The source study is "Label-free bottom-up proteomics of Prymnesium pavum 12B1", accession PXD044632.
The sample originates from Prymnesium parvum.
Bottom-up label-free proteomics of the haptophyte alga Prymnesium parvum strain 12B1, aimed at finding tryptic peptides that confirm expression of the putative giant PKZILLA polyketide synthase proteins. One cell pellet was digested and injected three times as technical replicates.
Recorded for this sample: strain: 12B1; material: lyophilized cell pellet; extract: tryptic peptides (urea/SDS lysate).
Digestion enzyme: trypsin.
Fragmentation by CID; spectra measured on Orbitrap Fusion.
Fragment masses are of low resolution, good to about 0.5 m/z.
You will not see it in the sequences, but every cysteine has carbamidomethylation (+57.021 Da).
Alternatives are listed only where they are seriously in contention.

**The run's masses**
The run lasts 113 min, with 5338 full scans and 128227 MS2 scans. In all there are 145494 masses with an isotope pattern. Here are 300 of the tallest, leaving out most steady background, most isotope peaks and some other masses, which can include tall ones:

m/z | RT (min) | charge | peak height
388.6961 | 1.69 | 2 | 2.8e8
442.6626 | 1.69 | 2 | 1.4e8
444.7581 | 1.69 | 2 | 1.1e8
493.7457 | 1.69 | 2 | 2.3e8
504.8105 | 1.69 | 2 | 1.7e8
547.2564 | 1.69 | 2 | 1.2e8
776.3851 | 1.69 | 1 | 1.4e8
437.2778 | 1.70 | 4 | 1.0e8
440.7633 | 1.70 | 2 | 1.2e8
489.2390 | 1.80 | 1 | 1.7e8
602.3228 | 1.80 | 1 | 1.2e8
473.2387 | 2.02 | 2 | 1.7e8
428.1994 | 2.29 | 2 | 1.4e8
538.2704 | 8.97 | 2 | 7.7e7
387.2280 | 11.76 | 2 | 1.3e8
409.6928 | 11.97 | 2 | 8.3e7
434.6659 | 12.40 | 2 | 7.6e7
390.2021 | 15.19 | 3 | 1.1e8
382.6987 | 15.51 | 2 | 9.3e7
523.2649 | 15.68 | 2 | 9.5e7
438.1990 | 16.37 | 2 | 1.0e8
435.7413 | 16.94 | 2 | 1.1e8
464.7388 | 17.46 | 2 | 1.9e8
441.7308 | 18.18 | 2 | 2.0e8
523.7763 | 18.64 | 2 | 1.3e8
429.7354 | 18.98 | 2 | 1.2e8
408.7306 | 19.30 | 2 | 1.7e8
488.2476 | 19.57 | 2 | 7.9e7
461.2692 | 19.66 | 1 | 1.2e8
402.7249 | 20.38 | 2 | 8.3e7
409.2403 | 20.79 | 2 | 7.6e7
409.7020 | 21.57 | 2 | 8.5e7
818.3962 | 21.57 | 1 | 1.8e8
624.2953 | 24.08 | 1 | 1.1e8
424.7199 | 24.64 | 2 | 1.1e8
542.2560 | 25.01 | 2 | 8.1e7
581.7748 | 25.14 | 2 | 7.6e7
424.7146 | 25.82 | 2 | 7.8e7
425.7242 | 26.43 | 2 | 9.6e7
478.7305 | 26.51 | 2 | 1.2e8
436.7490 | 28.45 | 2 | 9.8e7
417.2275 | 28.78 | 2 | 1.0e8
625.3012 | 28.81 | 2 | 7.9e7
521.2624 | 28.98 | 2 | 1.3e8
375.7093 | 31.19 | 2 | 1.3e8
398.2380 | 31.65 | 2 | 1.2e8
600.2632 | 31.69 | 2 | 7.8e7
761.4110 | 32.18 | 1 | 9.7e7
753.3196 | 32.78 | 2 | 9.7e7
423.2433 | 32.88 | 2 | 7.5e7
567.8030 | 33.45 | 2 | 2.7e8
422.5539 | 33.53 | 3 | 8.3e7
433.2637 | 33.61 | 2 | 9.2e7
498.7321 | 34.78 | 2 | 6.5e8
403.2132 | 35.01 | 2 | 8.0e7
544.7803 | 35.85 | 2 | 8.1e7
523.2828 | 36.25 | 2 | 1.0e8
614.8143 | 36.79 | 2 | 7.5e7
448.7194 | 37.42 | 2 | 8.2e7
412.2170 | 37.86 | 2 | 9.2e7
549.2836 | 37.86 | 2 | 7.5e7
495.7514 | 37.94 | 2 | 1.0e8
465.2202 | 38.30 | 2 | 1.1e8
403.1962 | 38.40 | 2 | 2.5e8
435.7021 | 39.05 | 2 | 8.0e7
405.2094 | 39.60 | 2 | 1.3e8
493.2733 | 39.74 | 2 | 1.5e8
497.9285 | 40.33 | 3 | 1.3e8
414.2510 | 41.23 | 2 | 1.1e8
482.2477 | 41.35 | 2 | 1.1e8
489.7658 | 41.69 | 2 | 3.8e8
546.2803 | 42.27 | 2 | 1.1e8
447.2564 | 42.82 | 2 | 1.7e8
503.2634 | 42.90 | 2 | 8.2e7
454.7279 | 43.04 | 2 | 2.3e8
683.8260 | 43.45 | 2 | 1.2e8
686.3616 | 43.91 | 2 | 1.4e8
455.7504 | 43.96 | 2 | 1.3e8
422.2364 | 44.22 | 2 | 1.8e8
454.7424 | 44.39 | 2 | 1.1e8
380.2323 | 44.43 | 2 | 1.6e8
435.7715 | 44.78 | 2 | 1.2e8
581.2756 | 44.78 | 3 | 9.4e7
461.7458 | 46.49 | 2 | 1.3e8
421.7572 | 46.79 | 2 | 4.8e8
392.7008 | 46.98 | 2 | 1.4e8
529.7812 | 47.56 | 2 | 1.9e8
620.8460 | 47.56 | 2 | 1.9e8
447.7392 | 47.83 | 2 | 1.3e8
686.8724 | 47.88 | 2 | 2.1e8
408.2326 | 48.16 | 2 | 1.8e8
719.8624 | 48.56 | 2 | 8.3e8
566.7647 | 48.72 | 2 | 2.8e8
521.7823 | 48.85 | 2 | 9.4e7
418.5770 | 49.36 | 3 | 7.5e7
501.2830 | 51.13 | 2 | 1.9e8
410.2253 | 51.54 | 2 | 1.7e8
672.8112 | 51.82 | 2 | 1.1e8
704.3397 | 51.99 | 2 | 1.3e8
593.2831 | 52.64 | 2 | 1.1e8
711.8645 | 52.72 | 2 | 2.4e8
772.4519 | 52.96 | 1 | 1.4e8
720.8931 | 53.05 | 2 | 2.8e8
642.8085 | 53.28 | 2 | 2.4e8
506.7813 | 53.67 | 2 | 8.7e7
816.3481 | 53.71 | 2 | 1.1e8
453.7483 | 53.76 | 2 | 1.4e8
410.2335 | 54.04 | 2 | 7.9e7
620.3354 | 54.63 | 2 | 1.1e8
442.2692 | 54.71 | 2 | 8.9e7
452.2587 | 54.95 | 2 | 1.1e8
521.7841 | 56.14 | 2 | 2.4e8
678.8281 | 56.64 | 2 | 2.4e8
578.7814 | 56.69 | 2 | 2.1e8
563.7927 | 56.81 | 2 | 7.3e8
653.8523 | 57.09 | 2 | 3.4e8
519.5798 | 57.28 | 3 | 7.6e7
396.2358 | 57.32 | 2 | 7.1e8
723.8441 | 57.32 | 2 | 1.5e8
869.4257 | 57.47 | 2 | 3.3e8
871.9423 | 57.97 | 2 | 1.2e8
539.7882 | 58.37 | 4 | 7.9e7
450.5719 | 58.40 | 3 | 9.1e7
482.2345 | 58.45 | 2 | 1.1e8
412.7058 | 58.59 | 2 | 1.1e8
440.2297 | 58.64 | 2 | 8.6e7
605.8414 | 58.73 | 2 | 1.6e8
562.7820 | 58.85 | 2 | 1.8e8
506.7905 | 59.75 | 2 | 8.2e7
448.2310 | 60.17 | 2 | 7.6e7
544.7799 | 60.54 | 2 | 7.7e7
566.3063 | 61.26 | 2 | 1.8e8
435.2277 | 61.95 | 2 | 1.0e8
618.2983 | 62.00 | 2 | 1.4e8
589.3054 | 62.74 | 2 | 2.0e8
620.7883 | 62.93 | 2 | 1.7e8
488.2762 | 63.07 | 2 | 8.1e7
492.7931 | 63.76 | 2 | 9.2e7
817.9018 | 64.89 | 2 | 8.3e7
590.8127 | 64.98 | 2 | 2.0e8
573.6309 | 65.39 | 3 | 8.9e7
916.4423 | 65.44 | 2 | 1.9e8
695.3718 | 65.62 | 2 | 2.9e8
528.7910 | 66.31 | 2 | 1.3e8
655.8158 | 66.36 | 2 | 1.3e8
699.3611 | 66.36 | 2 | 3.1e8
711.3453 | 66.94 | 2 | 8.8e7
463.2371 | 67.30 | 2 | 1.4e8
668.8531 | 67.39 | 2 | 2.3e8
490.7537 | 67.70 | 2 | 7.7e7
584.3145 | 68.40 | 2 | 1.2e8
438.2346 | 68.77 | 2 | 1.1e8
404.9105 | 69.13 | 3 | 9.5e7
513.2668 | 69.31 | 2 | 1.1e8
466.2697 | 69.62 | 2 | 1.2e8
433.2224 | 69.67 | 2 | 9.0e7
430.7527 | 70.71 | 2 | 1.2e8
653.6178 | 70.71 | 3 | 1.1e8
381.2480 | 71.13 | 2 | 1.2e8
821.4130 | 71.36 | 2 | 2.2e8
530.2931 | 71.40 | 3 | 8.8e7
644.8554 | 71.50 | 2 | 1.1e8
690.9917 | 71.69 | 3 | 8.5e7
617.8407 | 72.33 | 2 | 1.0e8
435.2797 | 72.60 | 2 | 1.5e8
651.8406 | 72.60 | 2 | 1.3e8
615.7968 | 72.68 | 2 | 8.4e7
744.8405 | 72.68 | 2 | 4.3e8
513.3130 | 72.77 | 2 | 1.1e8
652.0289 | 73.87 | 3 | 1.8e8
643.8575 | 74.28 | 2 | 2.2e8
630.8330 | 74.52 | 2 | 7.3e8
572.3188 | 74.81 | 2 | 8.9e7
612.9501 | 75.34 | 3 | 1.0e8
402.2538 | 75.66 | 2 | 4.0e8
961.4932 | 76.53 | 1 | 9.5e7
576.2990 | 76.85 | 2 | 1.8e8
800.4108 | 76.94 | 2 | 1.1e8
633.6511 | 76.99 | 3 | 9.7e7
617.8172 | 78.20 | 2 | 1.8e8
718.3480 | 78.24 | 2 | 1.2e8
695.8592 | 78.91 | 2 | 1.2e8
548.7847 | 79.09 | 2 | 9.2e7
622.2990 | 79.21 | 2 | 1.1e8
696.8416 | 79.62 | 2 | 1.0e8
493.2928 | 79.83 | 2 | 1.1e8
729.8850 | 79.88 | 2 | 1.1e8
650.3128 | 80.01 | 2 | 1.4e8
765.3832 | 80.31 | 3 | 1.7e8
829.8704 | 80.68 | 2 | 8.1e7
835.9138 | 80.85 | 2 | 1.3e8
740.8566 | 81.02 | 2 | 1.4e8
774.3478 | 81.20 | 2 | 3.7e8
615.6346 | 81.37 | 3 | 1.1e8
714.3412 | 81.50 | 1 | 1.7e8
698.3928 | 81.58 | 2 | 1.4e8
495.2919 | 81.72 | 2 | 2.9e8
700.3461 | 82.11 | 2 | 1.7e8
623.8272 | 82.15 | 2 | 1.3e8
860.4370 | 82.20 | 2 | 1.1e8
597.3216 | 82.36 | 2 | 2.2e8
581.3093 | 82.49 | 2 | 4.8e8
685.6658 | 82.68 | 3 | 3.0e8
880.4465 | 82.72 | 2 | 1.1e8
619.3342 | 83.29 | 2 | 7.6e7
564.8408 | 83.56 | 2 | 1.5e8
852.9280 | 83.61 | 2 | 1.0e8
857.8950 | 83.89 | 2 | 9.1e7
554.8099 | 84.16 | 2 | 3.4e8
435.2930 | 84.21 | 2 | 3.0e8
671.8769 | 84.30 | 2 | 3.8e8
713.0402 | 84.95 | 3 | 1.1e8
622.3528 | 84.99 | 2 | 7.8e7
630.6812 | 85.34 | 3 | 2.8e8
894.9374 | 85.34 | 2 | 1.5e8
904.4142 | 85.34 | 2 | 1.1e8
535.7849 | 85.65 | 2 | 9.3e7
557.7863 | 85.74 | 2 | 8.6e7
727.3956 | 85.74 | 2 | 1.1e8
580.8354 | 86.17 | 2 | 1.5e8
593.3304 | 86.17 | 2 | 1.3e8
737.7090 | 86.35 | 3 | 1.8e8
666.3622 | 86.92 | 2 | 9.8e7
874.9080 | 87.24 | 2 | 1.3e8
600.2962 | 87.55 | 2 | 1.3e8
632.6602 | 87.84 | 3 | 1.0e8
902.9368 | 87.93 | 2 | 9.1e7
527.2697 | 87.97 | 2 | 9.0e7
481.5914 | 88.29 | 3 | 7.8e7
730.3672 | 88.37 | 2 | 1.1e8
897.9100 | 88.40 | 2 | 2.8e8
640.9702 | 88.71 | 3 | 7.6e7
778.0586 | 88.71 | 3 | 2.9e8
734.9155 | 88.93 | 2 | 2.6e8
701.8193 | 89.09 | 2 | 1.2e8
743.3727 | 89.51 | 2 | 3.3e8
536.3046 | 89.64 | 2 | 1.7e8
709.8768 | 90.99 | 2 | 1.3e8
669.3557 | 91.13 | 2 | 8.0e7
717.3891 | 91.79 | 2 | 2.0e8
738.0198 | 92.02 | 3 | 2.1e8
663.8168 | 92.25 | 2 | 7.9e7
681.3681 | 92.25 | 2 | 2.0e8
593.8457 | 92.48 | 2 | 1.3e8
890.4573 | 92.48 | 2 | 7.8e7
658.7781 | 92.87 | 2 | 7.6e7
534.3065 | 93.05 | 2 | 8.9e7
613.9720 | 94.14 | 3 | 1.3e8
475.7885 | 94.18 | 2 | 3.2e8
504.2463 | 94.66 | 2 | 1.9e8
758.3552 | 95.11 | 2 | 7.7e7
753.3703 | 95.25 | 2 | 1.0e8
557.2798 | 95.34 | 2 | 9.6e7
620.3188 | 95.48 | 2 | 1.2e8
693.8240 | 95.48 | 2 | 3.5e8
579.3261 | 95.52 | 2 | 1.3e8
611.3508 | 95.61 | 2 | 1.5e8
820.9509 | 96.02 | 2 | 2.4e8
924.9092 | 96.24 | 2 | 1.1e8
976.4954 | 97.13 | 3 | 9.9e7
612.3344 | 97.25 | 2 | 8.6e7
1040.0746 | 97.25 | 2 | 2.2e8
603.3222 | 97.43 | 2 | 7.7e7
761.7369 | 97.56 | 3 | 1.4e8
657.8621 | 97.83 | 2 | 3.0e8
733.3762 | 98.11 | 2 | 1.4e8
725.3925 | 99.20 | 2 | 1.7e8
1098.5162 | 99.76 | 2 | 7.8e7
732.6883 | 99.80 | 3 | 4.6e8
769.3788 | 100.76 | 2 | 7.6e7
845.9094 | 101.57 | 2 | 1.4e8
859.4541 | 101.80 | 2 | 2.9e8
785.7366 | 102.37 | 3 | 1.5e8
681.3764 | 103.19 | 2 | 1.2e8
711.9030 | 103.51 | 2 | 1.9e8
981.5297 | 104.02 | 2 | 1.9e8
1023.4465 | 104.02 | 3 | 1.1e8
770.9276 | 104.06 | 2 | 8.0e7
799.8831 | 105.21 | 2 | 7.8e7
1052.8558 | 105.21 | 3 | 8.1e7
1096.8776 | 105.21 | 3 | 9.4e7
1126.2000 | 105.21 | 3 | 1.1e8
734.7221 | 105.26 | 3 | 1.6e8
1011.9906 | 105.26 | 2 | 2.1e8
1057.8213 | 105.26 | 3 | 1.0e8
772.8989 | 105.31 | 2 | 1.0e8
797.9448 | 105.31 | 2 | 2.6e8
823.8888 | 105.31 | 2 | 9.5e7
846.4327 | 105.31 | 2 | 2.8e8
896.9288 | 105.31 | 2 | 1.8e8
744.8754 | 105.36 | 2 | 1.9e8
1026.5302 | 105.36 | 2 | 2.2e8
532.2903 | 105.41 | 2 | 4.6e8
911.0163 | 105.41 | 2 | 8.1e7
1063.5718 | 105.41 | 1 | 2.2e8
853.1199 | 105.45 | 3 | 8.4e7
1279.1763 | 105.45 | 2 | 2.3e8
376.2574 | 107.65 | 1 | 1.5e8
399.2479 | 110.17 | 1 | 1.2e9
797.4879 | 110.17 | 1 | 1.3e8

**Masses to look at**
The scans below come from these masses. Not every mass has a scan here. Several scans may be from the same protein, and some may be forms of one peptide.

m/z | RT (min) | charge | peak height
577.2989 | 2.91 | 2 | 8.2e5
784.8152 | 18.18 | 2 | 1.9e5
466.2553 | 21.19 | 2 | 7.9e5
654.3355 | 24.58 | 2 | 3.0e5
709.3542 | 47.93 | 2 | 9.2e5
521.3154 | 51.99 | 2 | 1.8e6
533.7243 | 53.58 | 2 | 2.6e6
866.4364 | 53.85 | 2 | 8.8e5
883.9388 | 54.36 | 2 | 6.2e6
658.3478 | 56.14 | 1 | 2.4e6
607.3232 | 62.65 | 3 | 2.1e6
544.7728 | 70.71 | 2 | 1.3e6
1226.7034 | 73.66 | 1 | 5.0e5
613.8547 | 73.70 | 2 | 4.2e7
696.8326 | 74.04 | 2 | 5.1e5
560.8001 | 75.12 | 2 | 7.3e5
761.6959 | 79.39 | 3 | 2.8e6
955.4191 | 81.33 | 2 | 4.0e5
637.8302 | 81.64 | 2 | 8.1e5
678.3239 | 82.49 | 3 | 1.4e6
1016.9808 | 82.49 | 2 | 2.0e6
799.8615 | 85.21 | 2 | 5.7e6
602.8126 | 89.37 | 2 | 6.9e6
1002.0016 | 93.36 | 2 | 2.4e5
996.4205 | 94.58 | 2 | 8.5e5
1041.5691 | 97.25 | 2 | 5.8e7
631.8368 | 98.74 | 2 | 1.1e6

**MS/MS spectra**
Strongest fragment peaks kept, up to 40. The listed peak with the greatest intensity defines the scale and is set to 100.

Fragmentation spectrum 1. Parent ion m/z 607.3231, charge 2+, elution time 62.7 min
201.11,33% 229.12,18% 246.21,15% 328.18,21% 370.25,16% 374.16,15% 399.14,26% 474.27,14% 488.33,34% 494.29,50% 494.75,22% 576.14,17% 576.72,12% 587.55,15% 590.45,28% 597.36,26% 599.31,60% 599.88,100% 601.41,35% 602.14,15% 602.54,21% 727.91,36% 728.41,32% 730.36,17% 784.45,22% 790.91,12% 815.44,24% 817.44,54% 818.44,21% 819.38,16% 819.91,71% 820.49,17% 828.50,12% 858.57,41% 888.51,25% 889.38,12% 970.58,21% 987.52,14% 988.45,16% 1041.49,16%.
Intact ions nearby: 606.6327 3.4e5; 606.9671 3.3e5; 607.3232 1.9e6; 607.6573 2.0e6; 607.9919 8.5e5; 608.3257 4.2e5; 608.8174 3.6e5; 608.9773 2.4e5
Labelled peaks: -
Sequences that fit: no reliable match

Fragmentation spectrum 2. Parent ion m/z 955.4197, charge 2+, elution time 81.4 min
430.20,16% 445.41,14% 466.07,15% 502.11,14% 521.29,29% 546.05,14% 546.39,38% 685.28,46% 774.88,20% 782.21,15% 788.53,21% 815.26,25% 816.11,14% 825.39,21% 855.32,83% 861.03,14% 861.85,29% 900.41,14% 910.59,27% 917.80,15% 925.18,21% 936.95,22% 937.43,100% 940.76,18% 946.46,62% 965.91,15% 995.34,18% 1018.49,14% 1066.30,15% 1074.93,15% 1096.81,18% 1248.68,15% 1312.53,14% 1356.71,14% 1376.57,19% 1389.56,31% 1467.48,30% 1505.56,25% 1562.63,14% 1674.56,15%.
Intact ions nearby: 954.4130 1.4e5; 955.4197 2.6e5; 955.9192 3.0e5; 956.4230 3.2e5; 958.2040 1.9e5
Labelled peaks: 445.41 [y5], 546.39 [y6 +T], 788.53 [y8 +EL], 1018.49 [y10 +DD], 1248.68 [y12 +DD], 1376.57 [y13 +Q], 1505.56 [y14 +E], 1562.63 [y15 +G], 782.21 [y15^2], 855.32 [y16^2 +F], 946.46 [parent-H2O^2]
Sequences that fit:
1. SIFGEQDDDDELTAGAAR (prob. 99%)

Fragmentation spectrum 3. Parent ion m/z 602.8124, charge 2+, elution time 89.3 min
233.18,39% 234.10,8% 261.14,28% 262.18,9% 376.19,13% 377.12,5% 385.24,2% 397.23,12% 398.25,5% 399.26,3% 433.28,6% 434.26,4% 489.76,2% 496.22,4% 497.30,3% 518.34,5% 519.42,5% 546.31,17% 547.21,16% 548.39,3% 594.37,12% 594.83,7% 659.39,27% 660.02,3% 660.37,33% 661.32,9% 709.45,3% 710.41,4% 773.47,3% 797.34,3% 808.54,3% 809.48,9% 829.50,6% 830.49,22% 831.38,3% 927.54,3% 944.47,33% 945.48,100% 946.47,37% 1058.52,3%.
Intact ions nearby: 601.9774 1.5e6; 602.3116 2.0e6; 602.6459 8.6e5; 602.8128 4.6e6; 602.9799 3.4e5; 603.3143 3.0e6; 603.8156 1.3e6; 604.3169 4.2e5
Labelled peaks: 397.23 [y3 +SYK], 496.22 [y4 +V], 659.39 [y5 +Y], 829.50 [y7 +GI], 944.47 [y8 +D], 261.14 [b2 +FL], 376.19 [b3 +D], 433.28 [b4 +G], 546.31 [b5 +I], 709.45 [b6 +Y], 808.54 [b7 +V], 1058.52 [b9 +SY], 927.54 [y8-NH3], 233.18 [a2], 518.34 [a5]
Sequences that fit:
1. FLDGIYVSYK (prob. 99%)

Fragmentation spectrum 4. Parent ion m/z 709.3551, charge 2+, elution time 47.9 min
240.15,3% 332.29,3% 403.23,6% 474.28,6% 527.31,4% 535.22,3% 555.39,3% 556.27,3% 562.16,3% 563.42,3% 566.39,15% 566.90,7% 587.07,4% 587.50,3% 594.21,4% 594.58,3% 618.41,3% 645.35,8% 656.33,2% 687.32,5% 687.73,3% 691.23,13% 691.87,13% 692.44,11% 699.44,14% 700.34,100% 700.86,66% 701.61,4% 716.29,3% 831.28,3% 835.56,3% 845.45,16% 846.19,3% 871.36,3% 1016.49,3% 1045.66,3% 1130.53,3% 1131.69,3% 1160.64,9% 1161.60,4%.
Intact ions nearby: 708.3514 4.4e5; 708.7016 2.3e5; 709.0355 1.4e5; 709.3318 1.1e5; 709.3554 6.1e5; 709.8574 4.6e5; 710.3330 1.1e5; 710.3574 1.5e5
Labelled peaks: 332.29 [y3 +GQK], 403.23 [y4 +A], 474.28 [y5 +A], 587.50 [y6 +L], 716.29 [y7 +E], 845.45 [y8 +E], 1045.66 [y10 +SI], 1160.64 [y11 +D], 831.28 [b7], 699.44 [y7-NH3], 240.15 [b2-H2O], 555.39 [b5-H2O], 556.27 [b5-NH3], 700.34 [parent-H2O^2], 1161.60 [y11 isotope]
Sequences that fit:
1. EKDSIEELAAGQK (prob. 99%)

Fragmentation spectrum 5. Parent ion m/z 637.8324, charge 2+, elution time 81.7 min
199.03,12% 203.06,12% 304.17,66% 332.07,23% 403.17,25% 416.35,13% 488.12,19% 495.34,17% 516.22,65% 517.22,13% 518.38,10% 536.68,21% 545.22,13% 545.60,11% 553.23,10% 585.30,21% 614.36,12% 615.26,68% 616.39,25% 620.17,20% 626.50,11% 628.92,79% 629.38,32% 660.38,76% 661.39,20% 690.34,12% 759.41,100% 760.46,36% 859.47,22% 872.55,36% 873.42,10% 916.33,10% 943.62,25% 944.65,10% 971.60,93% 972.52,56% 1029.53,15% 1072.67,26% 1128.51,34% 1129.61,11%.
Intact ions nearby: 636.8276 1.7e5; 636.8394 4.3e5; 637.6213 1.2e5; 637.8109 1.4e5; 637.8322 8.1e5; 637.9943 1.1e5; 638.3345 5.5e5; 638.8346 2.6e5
Labelled peaks: 416.35 [y4], 545.22 [y5 +E], 660.38 [y6 +D], 759.41 [y7 +V], 872.55 [y8 +L], 943.62 [y9 +A], 1072.67 [y10 +E], 203.06 [b2 +AM], 332.07 [b3 +E], 403.17 [b4 +A], 516.22 [b5 +L], 615.26 [b6 +V], 859.47 [b8 +DE], 916.33 [b9 +G], 1029.53 [b10 +L], 1128.51 [b11 +V], 304.17 [a3], 628.92 [parent-H2O^2], 517.22 [b5 isotope], 616.39 [b6 isotope], 661.39 [y6 isotope], 760.46 [y7 isotope], 873.42 [y8 isotope], 944.65 [y9 isotope], 1129.61 [b11 isotope]
Sequences that fit:
1. AMEALVDEGLVK (prob. 99%)

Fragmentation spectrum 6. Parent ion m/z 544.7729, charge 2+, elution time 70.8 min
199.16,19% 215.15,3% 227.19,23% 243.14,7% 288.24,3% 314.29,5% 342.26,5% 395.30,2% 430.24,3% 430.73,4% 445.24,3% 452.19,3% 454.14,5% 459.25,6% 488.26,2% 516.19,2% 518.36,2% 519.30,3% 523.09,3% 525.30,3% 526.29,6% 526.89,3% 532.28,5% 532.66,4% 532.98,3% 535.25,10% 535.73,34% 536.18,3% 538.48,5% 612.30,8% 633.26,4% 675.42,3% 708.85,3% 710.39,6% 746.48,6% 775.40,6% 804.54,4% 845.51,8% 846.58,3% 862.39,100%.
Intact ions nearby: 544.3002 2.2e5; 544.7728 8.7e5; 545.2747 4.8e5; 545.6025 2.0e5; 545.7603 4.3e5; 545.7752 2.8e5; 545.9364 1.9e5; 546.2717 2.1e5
Labelled peaks: 454.14 [y3 +FCK], 525.30 [y4 +A], 612.30 [y5 +S], 775.40 [y6 +Y], 862.39 [y7 +S], 488.26 [y8^2 +I], 227.19 [b2 +LI], 314.29 [b3 +S], 845.51 [y7-NH3], 459.25 [b4-H2O], 199.16 [a2], 535.73 [parent-H2O^2], 846.58 [y7-NH3 isotope]
Sequences that fit:
1. LISYSAFCK (prob. 99%)

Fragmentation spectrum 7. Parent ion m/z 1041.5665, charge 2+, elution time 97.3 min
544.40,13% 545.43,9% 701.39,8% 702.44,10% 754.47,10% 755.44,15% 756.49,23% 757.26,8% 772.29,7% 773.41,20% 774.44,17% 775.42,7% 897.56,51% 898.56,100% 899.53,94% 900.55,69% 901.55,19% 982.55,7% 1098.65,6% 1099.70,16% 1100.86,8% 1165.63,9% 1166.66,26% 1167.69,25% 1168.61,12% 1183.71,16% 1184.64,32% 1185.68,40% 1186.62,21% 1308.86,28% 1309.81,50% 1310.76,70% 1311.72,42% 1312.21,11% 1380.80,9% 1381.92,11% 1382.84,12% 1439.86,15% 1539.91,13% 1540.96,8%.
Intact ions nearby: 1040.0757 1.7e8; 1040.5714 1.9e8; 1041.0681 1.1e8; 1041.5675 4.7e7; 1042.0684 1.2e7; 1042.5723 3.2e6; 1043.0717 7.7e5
Labelled peaks: -
Sequences that fit: unknown

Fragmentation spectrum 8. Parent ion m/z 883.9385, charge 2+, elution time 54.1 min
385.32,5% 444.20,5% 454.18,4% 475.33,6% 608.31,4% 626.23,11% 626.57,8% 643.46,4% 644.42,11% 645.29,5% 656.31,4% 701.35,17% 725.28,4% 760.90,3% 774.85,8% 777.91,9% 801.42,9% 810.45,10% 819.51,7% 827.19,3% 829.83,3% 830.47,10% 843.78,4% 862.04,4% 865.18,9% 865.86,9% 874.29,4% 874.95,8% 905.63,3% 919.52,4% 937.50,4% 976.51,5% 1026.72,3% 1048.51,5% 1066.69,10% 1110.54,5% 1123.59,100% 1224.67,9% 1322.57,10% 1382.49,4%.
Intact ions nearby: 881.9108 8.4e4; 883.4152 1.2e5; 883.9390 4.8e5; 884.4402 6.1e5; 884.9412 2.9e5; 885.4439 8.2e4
Labelled peaks: 475.33 [y5], 701.35 [y7 +PE], 830.47 [y8 +E], 1026.72 [y10 +PV], 1123.59 [y11 +P], 1224.67 [y12 +T], 777.91 [y16^2], 385.32 [b4], 644.42 [b7 +SAT], 937.50 [b10 +PPV], 1066.69 [b11 +E], 454.18 [b5-H2O], 919.52 [b10-H2O], 1048.51 [b11-H2O], 810.45 [b17^2 or a9], 874.95 [parent-H2O^2], 645.29 [b7 isotope]
Sequences that fit:
1. LVGDSATPPVEPEKGAAE (prob. 99%)

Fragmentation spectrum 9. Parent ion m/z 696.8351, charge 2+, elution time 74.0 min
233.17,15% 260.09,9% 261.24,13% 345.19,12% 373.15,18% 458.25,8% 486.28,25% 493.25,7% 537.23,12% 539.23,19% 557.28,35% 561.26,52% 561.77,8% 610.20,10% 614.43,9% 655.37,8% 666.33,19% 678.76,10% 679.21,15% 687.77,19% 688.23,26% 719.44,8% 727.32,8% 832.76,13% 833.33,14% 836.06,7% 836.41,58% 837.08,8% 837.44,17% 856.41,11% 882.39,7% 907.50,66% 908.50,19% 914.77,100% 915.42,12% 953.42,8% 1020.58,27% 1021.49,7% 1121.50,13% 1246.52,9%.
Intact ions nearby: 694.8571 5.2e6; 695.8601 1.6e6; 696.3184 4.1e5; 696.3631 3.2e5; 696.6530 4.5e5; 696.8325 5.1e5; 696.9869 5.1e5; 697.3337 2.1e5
Labelled peaks: 537.23 [y4], 666.33 [y5 +E], 836.41 [y7 +GL], 907.50 [y8 +A], 1020.58 [y9 +I], 260.09 [b3 +SGD], 373.15 [b4 +I], 486.28 [b5 +I], 557.28 [b6 +A], 614.43 [b7 +G], 727.32 [b8 +L], 856.41 [b9 +E], 1246.52 [b12 +CTE], 539.23 [b6-H2O], 345.19 [a4], 458.25 [a5], 687.77 [parent-H2O^2], 908.50 [y8 isotope], 1021.49 [y9 isotope]
Sequences that fit:
1. SGDIIAGLECTEK (prob. 99%)

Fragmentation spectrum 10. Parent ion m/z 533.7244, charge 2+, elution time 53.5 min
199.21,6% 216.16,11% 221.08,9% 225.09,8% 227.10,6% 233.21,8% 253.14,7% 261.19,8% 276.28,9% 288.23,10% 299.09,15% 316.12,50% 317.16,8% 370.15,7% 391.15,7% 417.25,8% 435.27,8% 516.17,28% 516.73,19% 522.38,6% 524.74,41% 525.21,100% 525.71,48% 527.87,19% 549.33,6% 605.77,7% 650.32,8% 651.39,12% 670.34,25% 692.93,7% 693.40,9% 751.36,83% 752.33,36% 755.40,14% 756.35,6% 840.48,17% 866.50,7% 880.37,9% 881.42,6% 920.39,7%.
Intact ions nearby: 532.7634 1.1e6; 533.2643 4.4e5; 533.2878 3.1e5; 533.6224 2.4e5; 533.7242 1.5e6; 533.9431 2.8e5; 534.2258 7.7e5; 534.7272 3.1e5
Labelled peaks: 276.28 [y2 +EK], 549.33 [y4 +SW], 751.36 [y6 +SD], 880.37 [y7 +E], 316.12 [b2 +WE], 920.39 [b7], 288.23 [a2], 525.21 [parent-H2O^2], 525.71 [parent-NH3^2], 752.33 [y6 isotope], 881.42 [y7 isotope]
Sequences that fit:
1. WESDSWEK (prob. 99%)

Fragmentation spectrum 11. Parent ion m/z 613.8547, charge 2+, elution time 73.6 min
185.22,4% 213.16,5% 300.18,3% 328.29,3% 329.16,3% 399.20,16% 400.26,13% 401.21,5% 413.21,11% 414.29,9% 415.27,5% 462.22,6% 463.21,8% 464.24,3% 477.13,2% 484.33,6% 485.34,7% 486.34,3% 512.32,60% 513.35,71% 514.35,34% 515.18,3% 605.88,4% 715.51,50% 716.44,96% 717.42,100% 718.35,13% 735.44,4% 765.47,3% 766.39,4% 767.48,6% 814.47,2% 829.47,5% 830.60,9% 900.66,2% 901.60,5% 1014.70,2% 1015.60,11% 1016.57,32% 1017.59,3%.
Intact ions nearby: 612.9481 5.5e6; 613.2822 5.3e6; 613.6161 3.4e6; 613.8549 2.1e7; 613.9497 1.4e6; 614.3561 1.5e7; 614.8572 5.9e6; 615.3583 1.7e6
Labelled peaks: 462.22 [y4], 715.51 [y7 +PGV], 1014.70 [y10 +DAL], 213.16 [b2 +IV], 328.29 [b3 +D], 399.20 [b4 +A], 512.32 [b5 +L], 765.47 [b8 +PGV], 185.22 [a2], 300.18 [a3], 484.33 [a5]
Sequences that fit:
1. IVDALPGVTVSR (prob. 90%)

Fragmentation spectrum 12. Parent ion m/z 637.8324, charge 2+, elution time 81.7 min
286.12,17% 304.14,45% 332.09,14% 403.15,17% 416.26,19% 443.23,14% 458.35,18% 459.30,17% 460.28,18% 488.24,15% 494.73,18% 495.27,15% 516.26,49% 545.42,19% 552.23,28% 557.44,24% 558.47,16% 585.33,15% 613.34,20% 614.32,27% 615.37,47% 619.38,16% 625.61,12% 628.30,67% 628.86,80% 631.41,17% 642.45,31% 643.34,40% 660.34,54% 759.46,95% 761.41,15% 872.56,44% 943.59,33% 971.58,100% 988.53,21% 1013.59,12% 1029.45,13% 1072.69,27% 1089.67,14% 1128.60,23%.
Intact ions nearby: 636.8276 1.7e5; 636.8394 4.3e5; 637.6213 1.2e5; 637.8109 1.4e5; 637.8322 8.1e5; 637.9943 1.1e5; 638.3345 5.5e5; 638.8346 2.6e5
The same precursor as scan 5 and at about the same time. Shared peaks include scan 5's b11, y4, y5, y6, y7, y8, y9 and y10.
Labelled peaks: 416.26 [y4], 545.42 [y5 +E], 660.34 [y6 +D], 759.46 [y7 +V], 872.56 [y8 +L], 943.59 [y9 +A], 1072.69 [y10 +E], 332.09 [b3 +AME], 403.15 [b4 +A], 516.26 [b5 +L], 615.37 [b6 +V], 1029.45 [b10], 1128.60 [b11 +V], 643.34 [y6-NH3], 304.14 [a3], 488.24 [a5], 628.86 [parent-H2O^2]
Sequences that fit:
1. AMEALVDEGLVK (prob. 99%)

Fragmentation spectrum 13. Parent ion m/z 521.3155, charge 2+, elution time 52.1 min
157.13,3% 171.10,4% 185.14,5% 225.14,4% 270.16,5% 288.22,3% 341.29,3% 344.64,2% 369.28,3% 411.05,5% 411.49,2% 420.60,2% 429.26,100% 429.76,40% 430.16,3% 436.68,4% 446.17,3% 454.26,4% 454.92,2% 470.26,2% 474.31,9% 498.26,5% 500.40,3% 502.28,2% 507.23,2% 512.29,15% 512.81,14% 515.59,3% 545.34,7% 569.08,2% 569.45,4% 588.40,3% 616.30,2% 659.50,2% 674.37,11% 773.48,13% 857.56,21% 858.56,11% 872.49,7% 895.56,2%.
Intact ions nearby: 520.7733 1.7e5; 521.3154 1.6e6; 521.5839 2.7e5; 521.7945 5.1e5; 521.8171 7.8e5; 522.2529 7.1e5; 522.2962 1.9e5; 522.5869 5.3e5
Labelled peaks: 446.17 [y4], 588.40 [y6 +AA], 659.50 [y7 +A], 857.56 [y9 +PT], 429.26 [y9^2], 185.14 [b2 +IA], 454.26 [b5 +PTA], 895.56 [b10], 341.29 [y3-H2O], 500.40 [y5-NH3], 507.23 [b6-H2O], 157.13 [a2], 512.29 [parent-H2O^2], 858.56 [y9 isotope]
Sequences that fit:
1. IAPTAAASVIK (prob. 99%)

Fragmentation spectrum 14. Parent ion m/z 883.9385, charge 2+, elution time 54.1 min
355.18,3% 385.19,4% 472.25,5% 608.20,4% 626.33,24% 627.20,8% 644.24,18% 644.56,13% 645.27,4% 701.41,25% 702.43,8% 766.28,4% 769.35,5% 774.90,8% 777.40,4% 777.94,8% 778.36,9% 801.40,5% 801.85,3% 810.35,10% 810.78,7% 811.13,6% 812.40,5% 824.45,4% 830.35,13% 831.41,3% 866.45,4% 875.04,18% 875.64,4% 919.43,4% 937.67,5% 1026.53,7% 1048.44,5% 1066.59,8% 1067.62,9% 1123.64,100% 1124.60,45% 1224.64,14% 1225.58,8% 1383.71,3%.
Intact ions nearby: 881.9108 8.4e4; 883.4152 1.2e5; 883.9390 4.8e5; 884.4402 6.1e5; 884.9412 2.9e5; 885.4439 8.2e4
The same precursor as scan 8 and at about the same time. The peaks in common include that scan's b10, b11, y7, y8, y10, y11, y12 and y16^2.
Labelled peaks: 701.41 [y7], 830.35 [y8 +E], 1026.53 [y10 +PV], 1123.64 [y11 +P], 1224.64 [y12 +T], 778.36 [y16^2], 385.19 [b4], 472.25 [b5 +S], 644.24 [b7 +AT], 937.67 [b10 +PPV], 1066.59 [b11 +E], 774.90 [b16^2], 812.40 [y8-H2O], 626.33 [b7-H2O], 919.43 [b10-H2O], 1048.44 [b11-H2O], 875.04 [parent-H2O^2], 627.20 [b7-H2O isotope], 702.43 [y7 isotope], 831.41 [y8 isotope], 1124.60 [y11 isotope], 1225.58 [y12 isotope]
Sequences that fit:
1. LVGDSATPPVEPEKGAAE (prob. 99%)

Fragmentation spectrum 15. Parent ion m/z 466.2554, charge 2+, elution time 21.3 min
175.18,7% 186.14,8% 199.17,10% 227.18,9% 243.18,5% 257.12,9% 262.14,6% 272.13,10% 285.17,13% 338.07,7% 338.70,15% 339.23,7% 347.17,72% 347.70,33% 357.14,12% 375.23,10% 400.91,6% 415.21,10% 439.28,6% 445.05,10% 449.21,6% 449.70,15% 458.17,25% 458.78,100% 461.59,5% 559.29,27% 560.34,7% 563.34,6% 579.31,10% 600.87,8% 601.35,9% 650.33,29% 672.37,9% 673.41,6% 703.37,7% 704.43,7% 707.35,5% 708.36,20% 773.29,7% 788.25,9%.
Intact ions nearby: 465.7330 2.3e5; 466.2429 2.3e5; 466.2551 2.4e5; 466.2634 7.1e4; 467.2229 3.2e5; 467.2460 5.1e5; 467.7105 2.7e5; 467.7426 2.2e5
Labelled peaks: -
Sequences that fit: no reliable match

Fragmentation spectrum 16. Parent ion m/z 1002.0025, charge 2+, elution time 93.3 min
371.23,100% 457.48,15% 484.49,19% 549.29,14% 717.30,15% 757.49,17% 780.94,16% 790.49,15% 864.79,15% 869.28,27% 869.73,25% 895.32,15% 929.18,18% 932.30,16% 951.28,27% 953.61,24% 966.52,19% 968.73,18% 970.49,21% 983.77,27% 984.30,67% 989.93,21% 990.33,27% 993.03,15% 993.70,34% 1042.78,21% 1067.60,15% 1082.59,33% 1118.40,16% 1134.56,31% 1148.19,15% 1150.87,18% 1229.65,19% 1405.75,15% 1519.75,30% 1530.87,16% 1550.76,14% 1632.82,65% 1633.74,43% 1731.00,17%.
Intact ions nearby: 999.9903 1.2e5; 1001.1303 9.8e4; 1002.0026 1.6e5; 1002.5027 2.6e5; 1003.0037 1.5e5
Labelled peaks: 371.23 [y3 +PVR], 484.49 [y4 +L], 869.28 [y8], 968.73 [y9 +V], 1082.59 [y10 +N], 1134.56 [b10], 1519.75 [b14], 1632.82 [b15 +L], 790.49 [b7-H2O], 993.03 [parent-H2O^2], 1633.74 [b15 isotope]
Sequences that fit:
1. ICAECSSLNVSANLLPVR (prob. 90%)

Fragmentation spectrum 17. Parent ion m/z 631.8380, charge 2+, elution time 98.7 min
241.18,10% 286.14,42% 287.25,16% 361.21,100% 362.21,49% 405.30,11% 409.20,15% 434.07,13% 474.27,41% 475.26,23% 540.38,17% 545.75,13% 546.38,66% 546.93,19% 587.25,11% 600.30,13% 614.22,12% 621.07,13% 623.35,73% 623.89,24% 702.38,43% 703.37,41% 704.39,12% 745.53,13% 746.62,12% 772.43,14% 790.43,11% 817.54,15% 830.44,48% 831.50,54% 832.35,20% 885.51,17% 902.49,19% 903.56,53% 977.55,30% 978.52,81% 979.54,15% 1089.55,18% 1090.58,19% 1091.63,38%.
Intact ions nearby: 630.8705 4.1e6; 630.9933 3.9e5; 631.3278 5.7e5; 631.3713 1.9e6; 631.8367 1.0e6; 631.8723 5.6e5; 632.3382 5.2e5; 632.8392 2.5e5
Labelled peaks: 361.21 [y3 +GER], 474.27 [y4 +I], 587.25 [y5 +L], 702.38 [y6 +D], 830.44 [y7 +Q], 977.55 [y8 +F], 1090.58 [y9 +L], 545.75 [y9^2], 286.14 [b3 +TAL], 902.49 [b8], 772.43 [b7-NH3], 885.51 [b8-NH3], 405.30 [a4]
Sequences that fit:
1. TALFQDLIGER (prob. 99%)

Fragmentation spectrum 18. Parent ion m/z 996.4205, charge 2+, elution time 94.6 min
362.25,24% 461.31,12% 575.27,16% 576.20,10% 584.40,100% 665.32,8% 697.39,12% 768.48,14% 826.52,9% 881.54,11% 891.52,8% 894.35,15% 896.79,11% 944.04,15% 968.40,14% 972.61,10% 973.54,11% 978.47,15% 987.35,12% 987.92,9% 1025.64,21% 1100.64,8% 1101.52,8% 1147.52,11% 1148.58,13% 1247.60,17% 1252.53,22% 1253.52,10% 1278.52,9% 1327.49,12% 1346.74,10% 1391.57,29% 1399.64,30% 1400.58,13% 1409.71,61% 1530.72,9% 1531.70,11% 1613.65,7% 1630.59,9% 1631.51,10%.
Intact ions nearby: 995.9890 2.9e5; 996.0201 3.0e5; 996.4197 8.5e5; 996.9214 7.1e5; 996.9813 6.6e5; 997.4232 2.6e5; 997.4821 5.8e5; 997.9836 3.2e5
Labelled peaks: 362.25 [y3 +SQK], 461.31 [y4 +V], 665.32 [y6 +GF], 894.35 [y8 +ND], 1252.53 [y11 +DQD], 1399.64 [y12 +F], 1530.72 [y13 +M], 1327.49 [b11], 1531.70 [b13 +GF], 1630.59 [b14 +V], 575.27 [b5-H2O], 1613.65 [b14-NH3], 987.35 [parent-H2O^2], 1253.52 [y11 isotope], 1400.58 [y12 isotope], 1631.51 [b14 isotope]
Sequences that fit:
1. EAFNMFDQDNDGFVSQK (prob. 99%)

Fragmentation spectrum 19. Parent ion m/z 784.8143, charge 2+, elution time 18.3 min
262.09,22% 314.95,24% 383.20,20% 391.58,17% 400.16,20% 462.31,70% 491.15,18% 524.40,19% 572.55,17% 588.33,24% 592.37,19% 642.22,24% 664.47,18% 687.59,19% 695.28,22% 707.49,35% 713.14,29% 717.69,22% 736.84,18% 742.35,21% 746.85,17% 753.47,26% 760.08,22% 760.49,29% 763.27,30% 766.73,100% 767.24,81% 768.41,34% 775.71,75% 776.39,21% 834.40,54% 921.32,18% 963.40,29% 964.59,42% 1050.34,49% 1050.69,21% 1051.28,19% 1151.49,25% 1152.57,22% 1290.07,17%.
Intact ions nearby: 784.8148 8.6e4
Labelled peaks: 262.09 [y2 +SR], 462.31 [y4 +AE], 763.27 [y7 +DGE], 834.40 [y8 +A], 963.40 [y9 +E], 1050.34 [y10 +S], 1151.49 [y11 +T], 921.32 [b10], 400.16 [b5-H2O], 588.33 [b7-H2O], 491.15 [a6], 775.71 [parent-H2O^2], 1152.57 [y11 isotope]
Sequences that fit:
1. SADGSTSEADGEAESR (prob. 99%)

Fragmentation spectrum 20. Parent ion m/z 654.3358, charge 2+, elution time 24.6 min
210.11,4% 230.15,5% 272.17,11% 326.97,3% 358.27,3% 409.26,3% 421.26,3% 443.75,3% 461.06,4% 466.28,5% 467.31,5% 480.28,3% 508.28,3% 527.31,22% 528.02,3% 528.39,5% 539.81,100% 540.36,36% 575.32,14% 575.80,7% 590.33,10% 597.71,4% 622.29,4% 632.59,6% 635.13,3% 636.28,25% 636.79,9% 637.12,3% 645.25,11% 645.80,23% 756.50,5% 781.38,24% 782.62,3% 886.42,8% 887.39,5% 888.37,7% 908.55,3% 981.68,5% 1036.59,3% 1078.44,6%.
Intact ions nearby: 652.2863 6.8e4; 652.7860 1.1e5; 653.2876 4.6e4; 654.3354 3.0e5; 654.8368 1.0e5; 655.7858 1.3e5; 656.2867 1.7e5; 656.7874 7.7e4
Labelled peaks: 272.17 [y2 +PR], 527.31 [y5 +PSA], 756.50 [y7 +TQ], 539.81 [y10^2 +PPQ], 575.32 [y11^2 +A], 230.15 [b3 +SAA], 781.38 [b8], 1036.59 [b11 +PSA], 636.28 [b7-NH3], 645.25 [parent-H2O^2]
Sequences that fit:
1. SAAPPQTQPSAPR (prob. 99%)

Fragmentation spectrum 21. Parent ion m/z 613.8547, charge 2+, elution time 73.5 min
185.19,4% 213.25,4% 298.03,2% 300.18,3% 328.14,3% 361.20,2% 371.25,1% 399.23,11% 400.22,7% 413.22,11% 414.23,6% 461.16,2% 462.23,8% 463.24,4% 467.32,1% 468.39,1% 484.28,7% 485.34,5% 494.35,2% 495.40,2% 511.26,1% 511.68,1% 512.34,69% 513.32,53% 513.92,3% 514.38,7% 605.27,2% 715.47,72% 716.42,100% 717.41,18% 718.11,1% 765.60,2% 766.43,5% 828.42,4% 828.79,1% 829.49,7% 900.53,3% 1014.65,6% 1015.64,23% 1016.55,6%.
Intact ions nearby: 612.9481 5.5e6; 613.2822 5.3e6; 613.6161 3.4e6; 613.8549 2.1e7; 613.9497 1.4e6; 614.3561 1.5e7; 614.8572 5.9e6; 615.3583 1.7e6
The same precursor as scan 11 and at about the same time. The peaks in common include that scan's b2, b3, b4, b5, b8, y4, y7 and y10.
Labelled peaks: 361.20 [y3 +VSR], 462.23 [y4 +T], 715.47 [y7 +PGV], 828.42 [y8 +L], 1014.65 [y10 +DA], 213.25 [b2 +IV], 328.14 [b3 +D], 399.23 [b4 +A], 512.34 [b5 +L], 765.60 [b8 +PGV], 494.35 [b5-H2O], 185.19 [a2], 300.18 [a3], 484.28 [a5]
Sequences that fit:
1. IVDALPGVTVSR (prob. 99%)

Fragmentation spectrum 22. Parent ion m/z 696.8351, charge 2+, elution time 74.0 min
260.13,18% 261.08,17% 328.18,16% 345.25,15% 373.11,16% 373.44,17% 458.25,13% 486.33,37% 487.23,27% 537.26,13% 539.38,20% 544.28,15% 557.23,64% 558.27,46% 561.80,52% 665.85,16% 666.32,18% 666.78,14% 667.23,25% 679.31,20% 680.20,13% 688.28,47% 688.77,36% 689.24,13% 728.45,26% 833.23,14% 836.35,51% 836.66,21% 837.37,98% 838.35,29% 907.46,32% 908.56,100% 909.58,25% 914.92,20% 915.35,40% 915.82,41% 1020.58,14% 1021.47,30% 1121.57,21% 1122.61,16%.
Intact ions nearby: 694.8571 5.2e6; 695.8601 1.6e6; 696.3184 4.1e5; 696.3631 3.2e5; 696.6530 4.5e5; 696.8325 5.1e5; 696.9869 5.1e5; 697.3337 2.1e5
The same precursor as scan 9 and at about the same time. Recurring here: scan 9's b4, b5, b6, y4, y5, y7, y8 and y9.
Labelled peaks: 537.26 [y4], 666.32 [y5 +E], 836.35 [y7 +GL], 907.46 [y8 +A], 1020.58 [y9 +I], 260.13 [b3 +SGD], 373.11 [b4 +I], 486.33 [b5 +I], 557.23 [b6 +A], 539.38 [b6-H2O], 345.25 [a4], 458.25 [a5], 688.28 [parent-H2O^2], 688.77 [parent-NH3^2]
Sequences that fit:
1. SGDIIAGLECTEK (prob. 99%)

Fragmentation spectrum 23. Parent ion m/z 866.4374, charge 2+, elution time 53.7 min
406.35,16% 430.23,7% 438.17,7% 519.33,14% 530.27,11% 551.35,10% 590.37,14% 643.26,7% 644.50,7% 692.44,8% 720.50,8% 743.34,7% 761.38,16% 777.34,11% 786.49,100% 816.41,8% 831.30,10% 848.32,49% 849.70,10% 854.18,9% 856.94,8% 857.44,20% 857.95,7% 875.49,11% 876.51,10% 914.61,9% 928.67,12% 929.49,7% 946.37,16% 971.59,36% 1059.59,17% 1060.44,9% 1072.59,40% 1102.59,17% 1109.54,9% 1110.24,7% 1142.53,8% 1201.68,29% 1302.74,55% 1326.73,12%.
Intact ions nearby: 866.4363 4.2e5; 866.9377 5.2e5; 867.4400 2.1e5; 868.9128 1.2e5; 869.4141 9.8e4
Labelled peaks: 406.35 [y4], 519.33 [y5 +L], 590.37 [y6 +A], 786.49 [y8 +PV], 914.61 [y9 +Q], 971.59 [y10 +G], 1072.59 [y11 +T], 1201.68 [y12 +E], 1302.74 [y13 +T], 831.30 [y17^2], 430.23 [b5], 761.38 [b8 +TET], 946.37 [b10 +GQ], 1142.53 [b12 +PV], 1326.73 [b14 +AL], 692.44 [y14-H2O^2], 743.34 [b8-H2O], 857.44 [parent-H2O^2]
Sequences that fit:
1. ASGDVTETGQPVALATSK (prob. 99%)

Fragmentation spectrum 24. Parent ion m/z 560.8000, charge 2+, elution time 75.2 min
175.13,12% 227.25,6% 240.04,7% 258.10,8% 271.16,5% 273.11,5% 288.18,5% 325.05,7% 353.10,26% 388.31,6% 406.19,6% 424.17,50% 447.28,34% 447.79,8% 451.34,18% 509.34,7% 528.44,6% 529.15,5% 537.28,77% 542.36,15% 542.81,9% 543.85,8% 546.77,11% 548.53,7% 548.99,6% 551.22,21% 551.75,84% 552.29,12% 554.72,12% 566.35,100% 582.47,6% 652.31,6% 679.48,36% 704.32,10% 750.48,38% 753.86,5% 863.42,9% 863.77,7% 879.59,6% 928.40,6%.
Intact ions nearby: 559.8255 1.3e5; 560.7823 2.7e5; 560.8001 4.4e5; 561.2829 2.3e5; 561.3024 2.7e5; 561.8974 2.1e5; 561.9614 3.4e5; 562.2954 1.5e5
Labelled peaks: 175.13 [y1 +R], 288.18 [y2 +I], 451.34 [y3 +Y], 566.35 [y4 +D], 679.48 [y5 +I], 750.48 [y6 +A], 863.42 [y7 +I], 258.10 [b2 +EQ], 271.16 [y2-NH3], 240.04 [b2-H2O], 353.10 [b3-H2O], 424.17 [b4-H2O], 537.28 [b5-H2O], 652.31 [b6-H2O], 928.40 [b8-H2O], 551.75 [parent-H2O^2]
Sequences that fit:
1. EQIAIDYIR (prob. 99%)

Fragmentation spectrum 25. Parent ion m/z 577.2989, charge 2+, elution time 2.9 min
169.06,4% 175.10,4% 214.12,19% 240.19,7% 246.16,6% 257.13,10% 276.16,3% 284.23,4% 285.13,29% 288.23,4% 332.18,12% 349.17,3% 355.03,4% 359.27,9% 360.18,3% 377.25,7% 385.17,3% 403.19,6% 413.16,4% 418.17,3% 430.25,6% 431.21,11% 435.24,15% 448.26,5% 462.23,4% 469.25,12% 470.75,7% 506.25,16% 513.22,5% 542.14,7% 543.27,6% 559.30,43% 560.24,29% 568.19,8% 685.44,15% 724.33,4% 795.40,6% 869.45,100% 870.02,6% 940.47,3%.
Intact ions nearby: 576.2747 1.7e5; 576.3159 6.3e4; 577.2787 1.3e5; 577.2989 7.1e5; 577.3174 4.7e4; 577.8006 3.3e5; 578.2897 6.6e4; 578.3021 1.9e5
Labelled peaks: 175.10 [y1 +R], 288.23 [y2 +I], 724.33 [y6], 795.40 [y7 +A], 359.27 [b4], 430.25 [b5 +A], 360.18 [b4 isotope]
Sequences that fit:
1. GDSVALGEHIR (prob. 90%)

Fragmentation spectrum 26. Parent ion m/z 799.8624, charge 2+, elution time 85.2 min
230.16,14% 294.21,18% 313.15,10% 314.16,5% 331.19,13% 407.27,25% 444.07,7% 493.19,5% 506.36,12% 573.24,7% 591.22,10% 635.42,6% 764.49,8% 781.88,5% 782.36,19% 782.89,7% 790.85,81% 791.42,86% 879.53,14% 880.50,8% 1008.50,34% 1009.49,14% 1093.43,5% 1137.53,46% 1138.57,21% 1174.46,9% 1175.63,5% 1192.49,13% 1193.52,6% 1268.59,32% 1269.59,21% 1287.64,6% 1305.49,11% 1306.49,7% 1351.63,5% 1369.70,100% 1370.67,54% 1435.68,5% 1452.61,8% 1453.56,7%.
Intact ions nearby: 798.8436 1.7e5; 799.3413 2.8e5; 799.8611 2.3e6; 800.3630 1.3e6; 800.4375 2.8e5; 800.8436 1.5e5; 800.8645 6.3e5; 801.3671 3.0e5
Labelled peaks: 294.21 [y2 +FK], 407.27 [y3 +L], 506.36 [y4 +V], 635.42 [y5 +E], 764.49 [y6 +E], 879.53 [y7 +D], 1008.50 [y8 +E], 1137.53 [y9 +E], 1268.59 [y10 +M], 1369.70 [y11 +T], 230.16 [b2 +TQ], 331.19 [b3 +T], 591.22 [b5 +ME], 1093.43 [b9], 1192.49 [b10 +V], 1305.49 [b11 +L], 1452.61 [b12 +F], 1351.63 [y11-H2O], 313.15 [b3-H2O], 444.07 [b4-H2O], 573.24 [b5-H2O], 1174.46 [b10-H2O], 1287.64 [b11-H2O], 1435.68 [b12-NH3], 790.85 [parent-H2O^2], 880.50 [y7 isotope], 1009.49 [y8 isotope], 1138.57 [y9 isotope], 1175.63 [b10-H2O isotope], 1193.52 [b10 isotope], 1269.59 [y10 isotope], 1306.49 [b11 isotope], 1370.67 [y11 isotope], 1453.56 [b12 isotope]
Sequences that fit:
1. TQTMEEDEEVLFK (prob. 99%)

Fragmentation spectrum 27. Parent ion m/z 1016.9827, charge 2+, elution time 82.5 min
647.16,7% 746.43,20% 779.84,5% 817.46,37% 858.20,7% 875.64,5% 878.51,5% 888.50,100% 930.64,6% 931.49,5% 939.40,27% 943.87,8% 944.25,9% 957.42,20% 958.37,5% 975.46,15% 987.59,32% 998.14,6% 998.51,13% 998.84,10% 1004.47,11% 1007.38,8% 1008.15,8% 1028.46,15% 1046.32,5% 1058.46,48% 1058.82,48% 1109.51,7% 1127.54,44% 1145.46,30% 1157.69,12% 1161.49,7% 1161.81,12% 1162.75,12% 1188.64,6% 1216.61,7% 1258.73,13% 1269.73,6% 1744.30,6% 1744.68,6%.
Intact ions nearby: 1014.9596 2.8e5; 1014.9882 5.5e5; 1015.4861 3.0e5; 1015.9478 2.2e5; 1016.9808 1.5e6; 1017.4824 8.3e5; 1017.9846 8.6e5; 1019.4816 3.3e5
Labelled peaks: 746.43 [y7], 817.46 [y8 +A], 888.50 [y9 +A], 987.59 [y10 +V], 1058.82 [y11 +A], 1157.69 [y12 +V], 1258.73 [y13 +T], 647.16 [b6], 975.46 [b9 +QTV], 1145.46 [b11 +AV], 1216.61 [b12 +A], 957.42 [b9-H2O], 1028.46 [b10-H2O], 1127.54 [b11-H2O], 1269.73 [b13-H2O], 1188.64 [a12], 1008.15 [parent-H2O^2]
Sequences that fit:
1. SVSDEEQTVAVAAEQEAAAK (prob. 90%)

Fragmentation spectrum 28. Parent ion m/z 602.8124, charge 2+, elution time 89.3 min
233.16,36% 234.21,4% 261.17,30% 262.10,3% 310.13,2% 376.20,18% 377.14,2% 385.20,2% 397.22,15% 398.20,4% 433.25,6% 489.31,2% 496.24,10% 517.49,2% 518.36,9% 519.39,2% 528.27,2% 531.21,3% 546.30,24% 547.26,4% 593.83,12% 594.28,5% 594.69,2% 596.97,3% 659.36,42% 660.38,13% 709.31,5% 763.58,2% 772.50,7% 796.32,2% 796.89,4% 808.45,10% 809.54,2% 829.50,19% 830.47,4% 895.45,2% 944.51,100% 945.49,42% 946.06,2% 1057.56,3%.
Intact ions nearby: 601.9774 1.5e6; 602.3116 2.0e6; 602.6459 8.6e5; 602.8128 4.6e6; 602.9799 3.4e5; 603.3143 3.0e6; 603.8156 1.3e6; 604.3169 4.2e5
Same precursor as scan 3 and at about the same time. The peaks in common include scan 3's b5, b6, b7, y3, y4, y5, y7 and y8.
Labelled peaks: 310.13 [y2 +YK], 397.22 [y3 +S], 496.24 [y4 +V], 659.36 [y5 +Y], 772.50 [y6 +I], 829.50 [y7 +G], 944.51 [y8 +D], 1057.56 [y9 +L], 261.17 [b2 +FL], 376.20 [b3 +D], 433.25 [b4 +G], 546.30 [b5 +I], 709.31 [b6 +Y], 808.45 [b7 +V], 895.45 [b8 +S], 528.27 [b5-H2O], 233.16 [a2], 518.36 [a5], 593.83 [parent-H2O^2], 377.14 [b3 isotope], 398.20 [y3 isotope], 547.26 [b5 isotope], 660.38 [y5 isotope], 809.54 [b7 isotope], 830.47 [y7 isotope], 945.49 [y8 isotope]
Sequences that fit:
1. FLDGIYVSYK (prob. 99%)

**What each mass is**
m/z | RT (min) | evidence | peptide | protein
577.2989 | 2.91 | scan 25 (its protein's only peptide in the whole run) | GDSVALGEHIR | UBA domain-containing protein (A0AB34IZE8) (rests on one peptide)
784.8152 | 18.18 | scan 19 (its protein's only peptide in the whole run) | SADGSTSEADGEAESR | Uncharacterized protein (A0AB34INZ8) (rests on one peptide)
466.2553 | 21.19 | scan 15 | unknown | -
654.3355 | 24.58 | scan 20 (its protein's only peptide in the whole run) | SAAPPQTQPSAPR | Protein kinase domain-containing protein (A0AB34K8A1) (rests on one peptide)
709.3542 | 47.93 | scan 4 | EKDSIEELAAGQK | Uncharacterized protein (A0AB34IZ53)
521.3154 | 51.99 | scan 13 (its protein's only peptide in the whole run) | IAPTAAASVIK | Acyltransferase (A0AB34JBY2) (rests on one peptide)
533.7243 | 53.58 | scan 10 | WESDSWEK | RanBD1 domain-containing protein (A0AB34JL32)
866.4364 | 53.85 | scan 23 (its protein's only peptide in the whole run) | ASGDVTETGQPVALATSK | Metalloendopeptidase (A0AB34KCD8) (rests on one peptide)
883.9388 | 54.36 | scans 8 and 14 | LVGDSATPPVEPEKGAAE | RanBD1 domain-containing protein (A0AB34JL32)
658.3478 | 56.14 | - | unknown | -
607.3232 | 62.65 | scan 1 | unknown | -
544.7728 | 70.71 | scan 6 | LISYSAFCK | EF-hand domain-containing protein (A0AB34JD04)
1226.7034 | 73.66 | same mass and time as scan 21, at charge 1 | IVDALPGVTVSR | Large ribosomal subunit protein uL6 alpha-beta domain-containing protein (A0AB34JEE3)
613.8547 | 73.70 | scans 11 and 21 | IVDALPGVTVSR | Large ribosomal subunit protein uL6 alpha-beta domain-containing protein (A0AB34JEE3)
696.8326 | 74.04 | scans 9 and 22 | SGDIIAGLECTEK | GMP synthase (glutamine-hydrolyzing) (A0AB34K0I9)
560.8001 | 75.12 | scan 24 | EQIAIDYIR | GMP synthase (glutamine-hydrolyzing) (A0AB34K0I9)
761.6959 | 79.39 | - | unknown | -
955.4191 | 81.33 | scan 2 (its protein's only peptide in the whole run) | SIFGEQDDDDELTAGAAR | SP-RING-type domain-containing protein (A0AB34IZ64) (rests on one peptide)
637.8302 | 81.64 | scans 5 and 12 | AMEALVDEGLVK | NADP-dependent oxidoreductase domain-containing protein (A0AB34JS90)
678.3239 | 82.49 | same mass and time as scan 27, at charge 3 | SVSDEEQTVAVAAEQEAAAK | Uncharacterized protein (A0AB34IZ53)
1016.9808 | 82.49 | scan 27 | SVSDEEQTVAVAAEQEAAAK | Uncharacterized protein (A0AB34IZ53)
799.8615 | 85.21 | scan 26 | TQTMEEDEEVLFK | RanBD1 domain-containing protein (A0AB34JL32)
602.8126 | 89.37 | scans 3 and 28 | FLDGIYVSYK | Large ribosomal subunit protein uL6 alpha-beta domain-containing protein (A0AB34JEE3)
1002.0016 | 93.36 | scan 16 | ICAECSSLNVSANLLPVR | GMP synthase (glutamine-hydrolyzing) (A0AB34K0I9)
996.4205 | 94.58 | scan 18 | EAFNMFDQDNDGFVSQK | EF-hand domain-containing protein (A0AB34JD04)
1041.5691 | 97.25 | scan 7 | unknown | -
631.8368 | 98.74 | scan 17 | TALFQDLIGER | Uncharacterized protein (A0AB34JDG9)

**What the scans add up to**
- Scans 3, 11, 21 and 28: 2 peptides of Large ribosomal subunit protein uL6 alpha-beta domain-containing protein (AB1Y20_003292, A0AB34JEE3). These scans cover residues 123-134 and 173-182 of its 188 residues.
- Scans 4 and 27: 2 peptides of Uncharacterized protein (AB1Y20_004799, A0AB34IZ53). These scans cover residues 40-59 and 66-78 of its 550 residues.
- Scans 6 and 18: 2 peptides of EF-hand domain-containing protein (AB1Y20_002862, A0AB34JD04). These scans cover residues 11-27 and 58-66 of its 152 residues.
- Scans 8, 10, 14 and 26: 3 peptides of RanBD1 domain-containing protein (AB1Y20_021016, A0AB34JL32). These scans cover residues 44-56, 64-71 and 200-217 of its 217 residues.
- Scans 9, 16, 22 and 24: 3 peptides of GMP synthase (glutamine-hydrolyzing) (AB1Y20_015464, A0AB34K0I9). These scans cover residues 147-159, 200-208 and 438-455 of its 614 residues.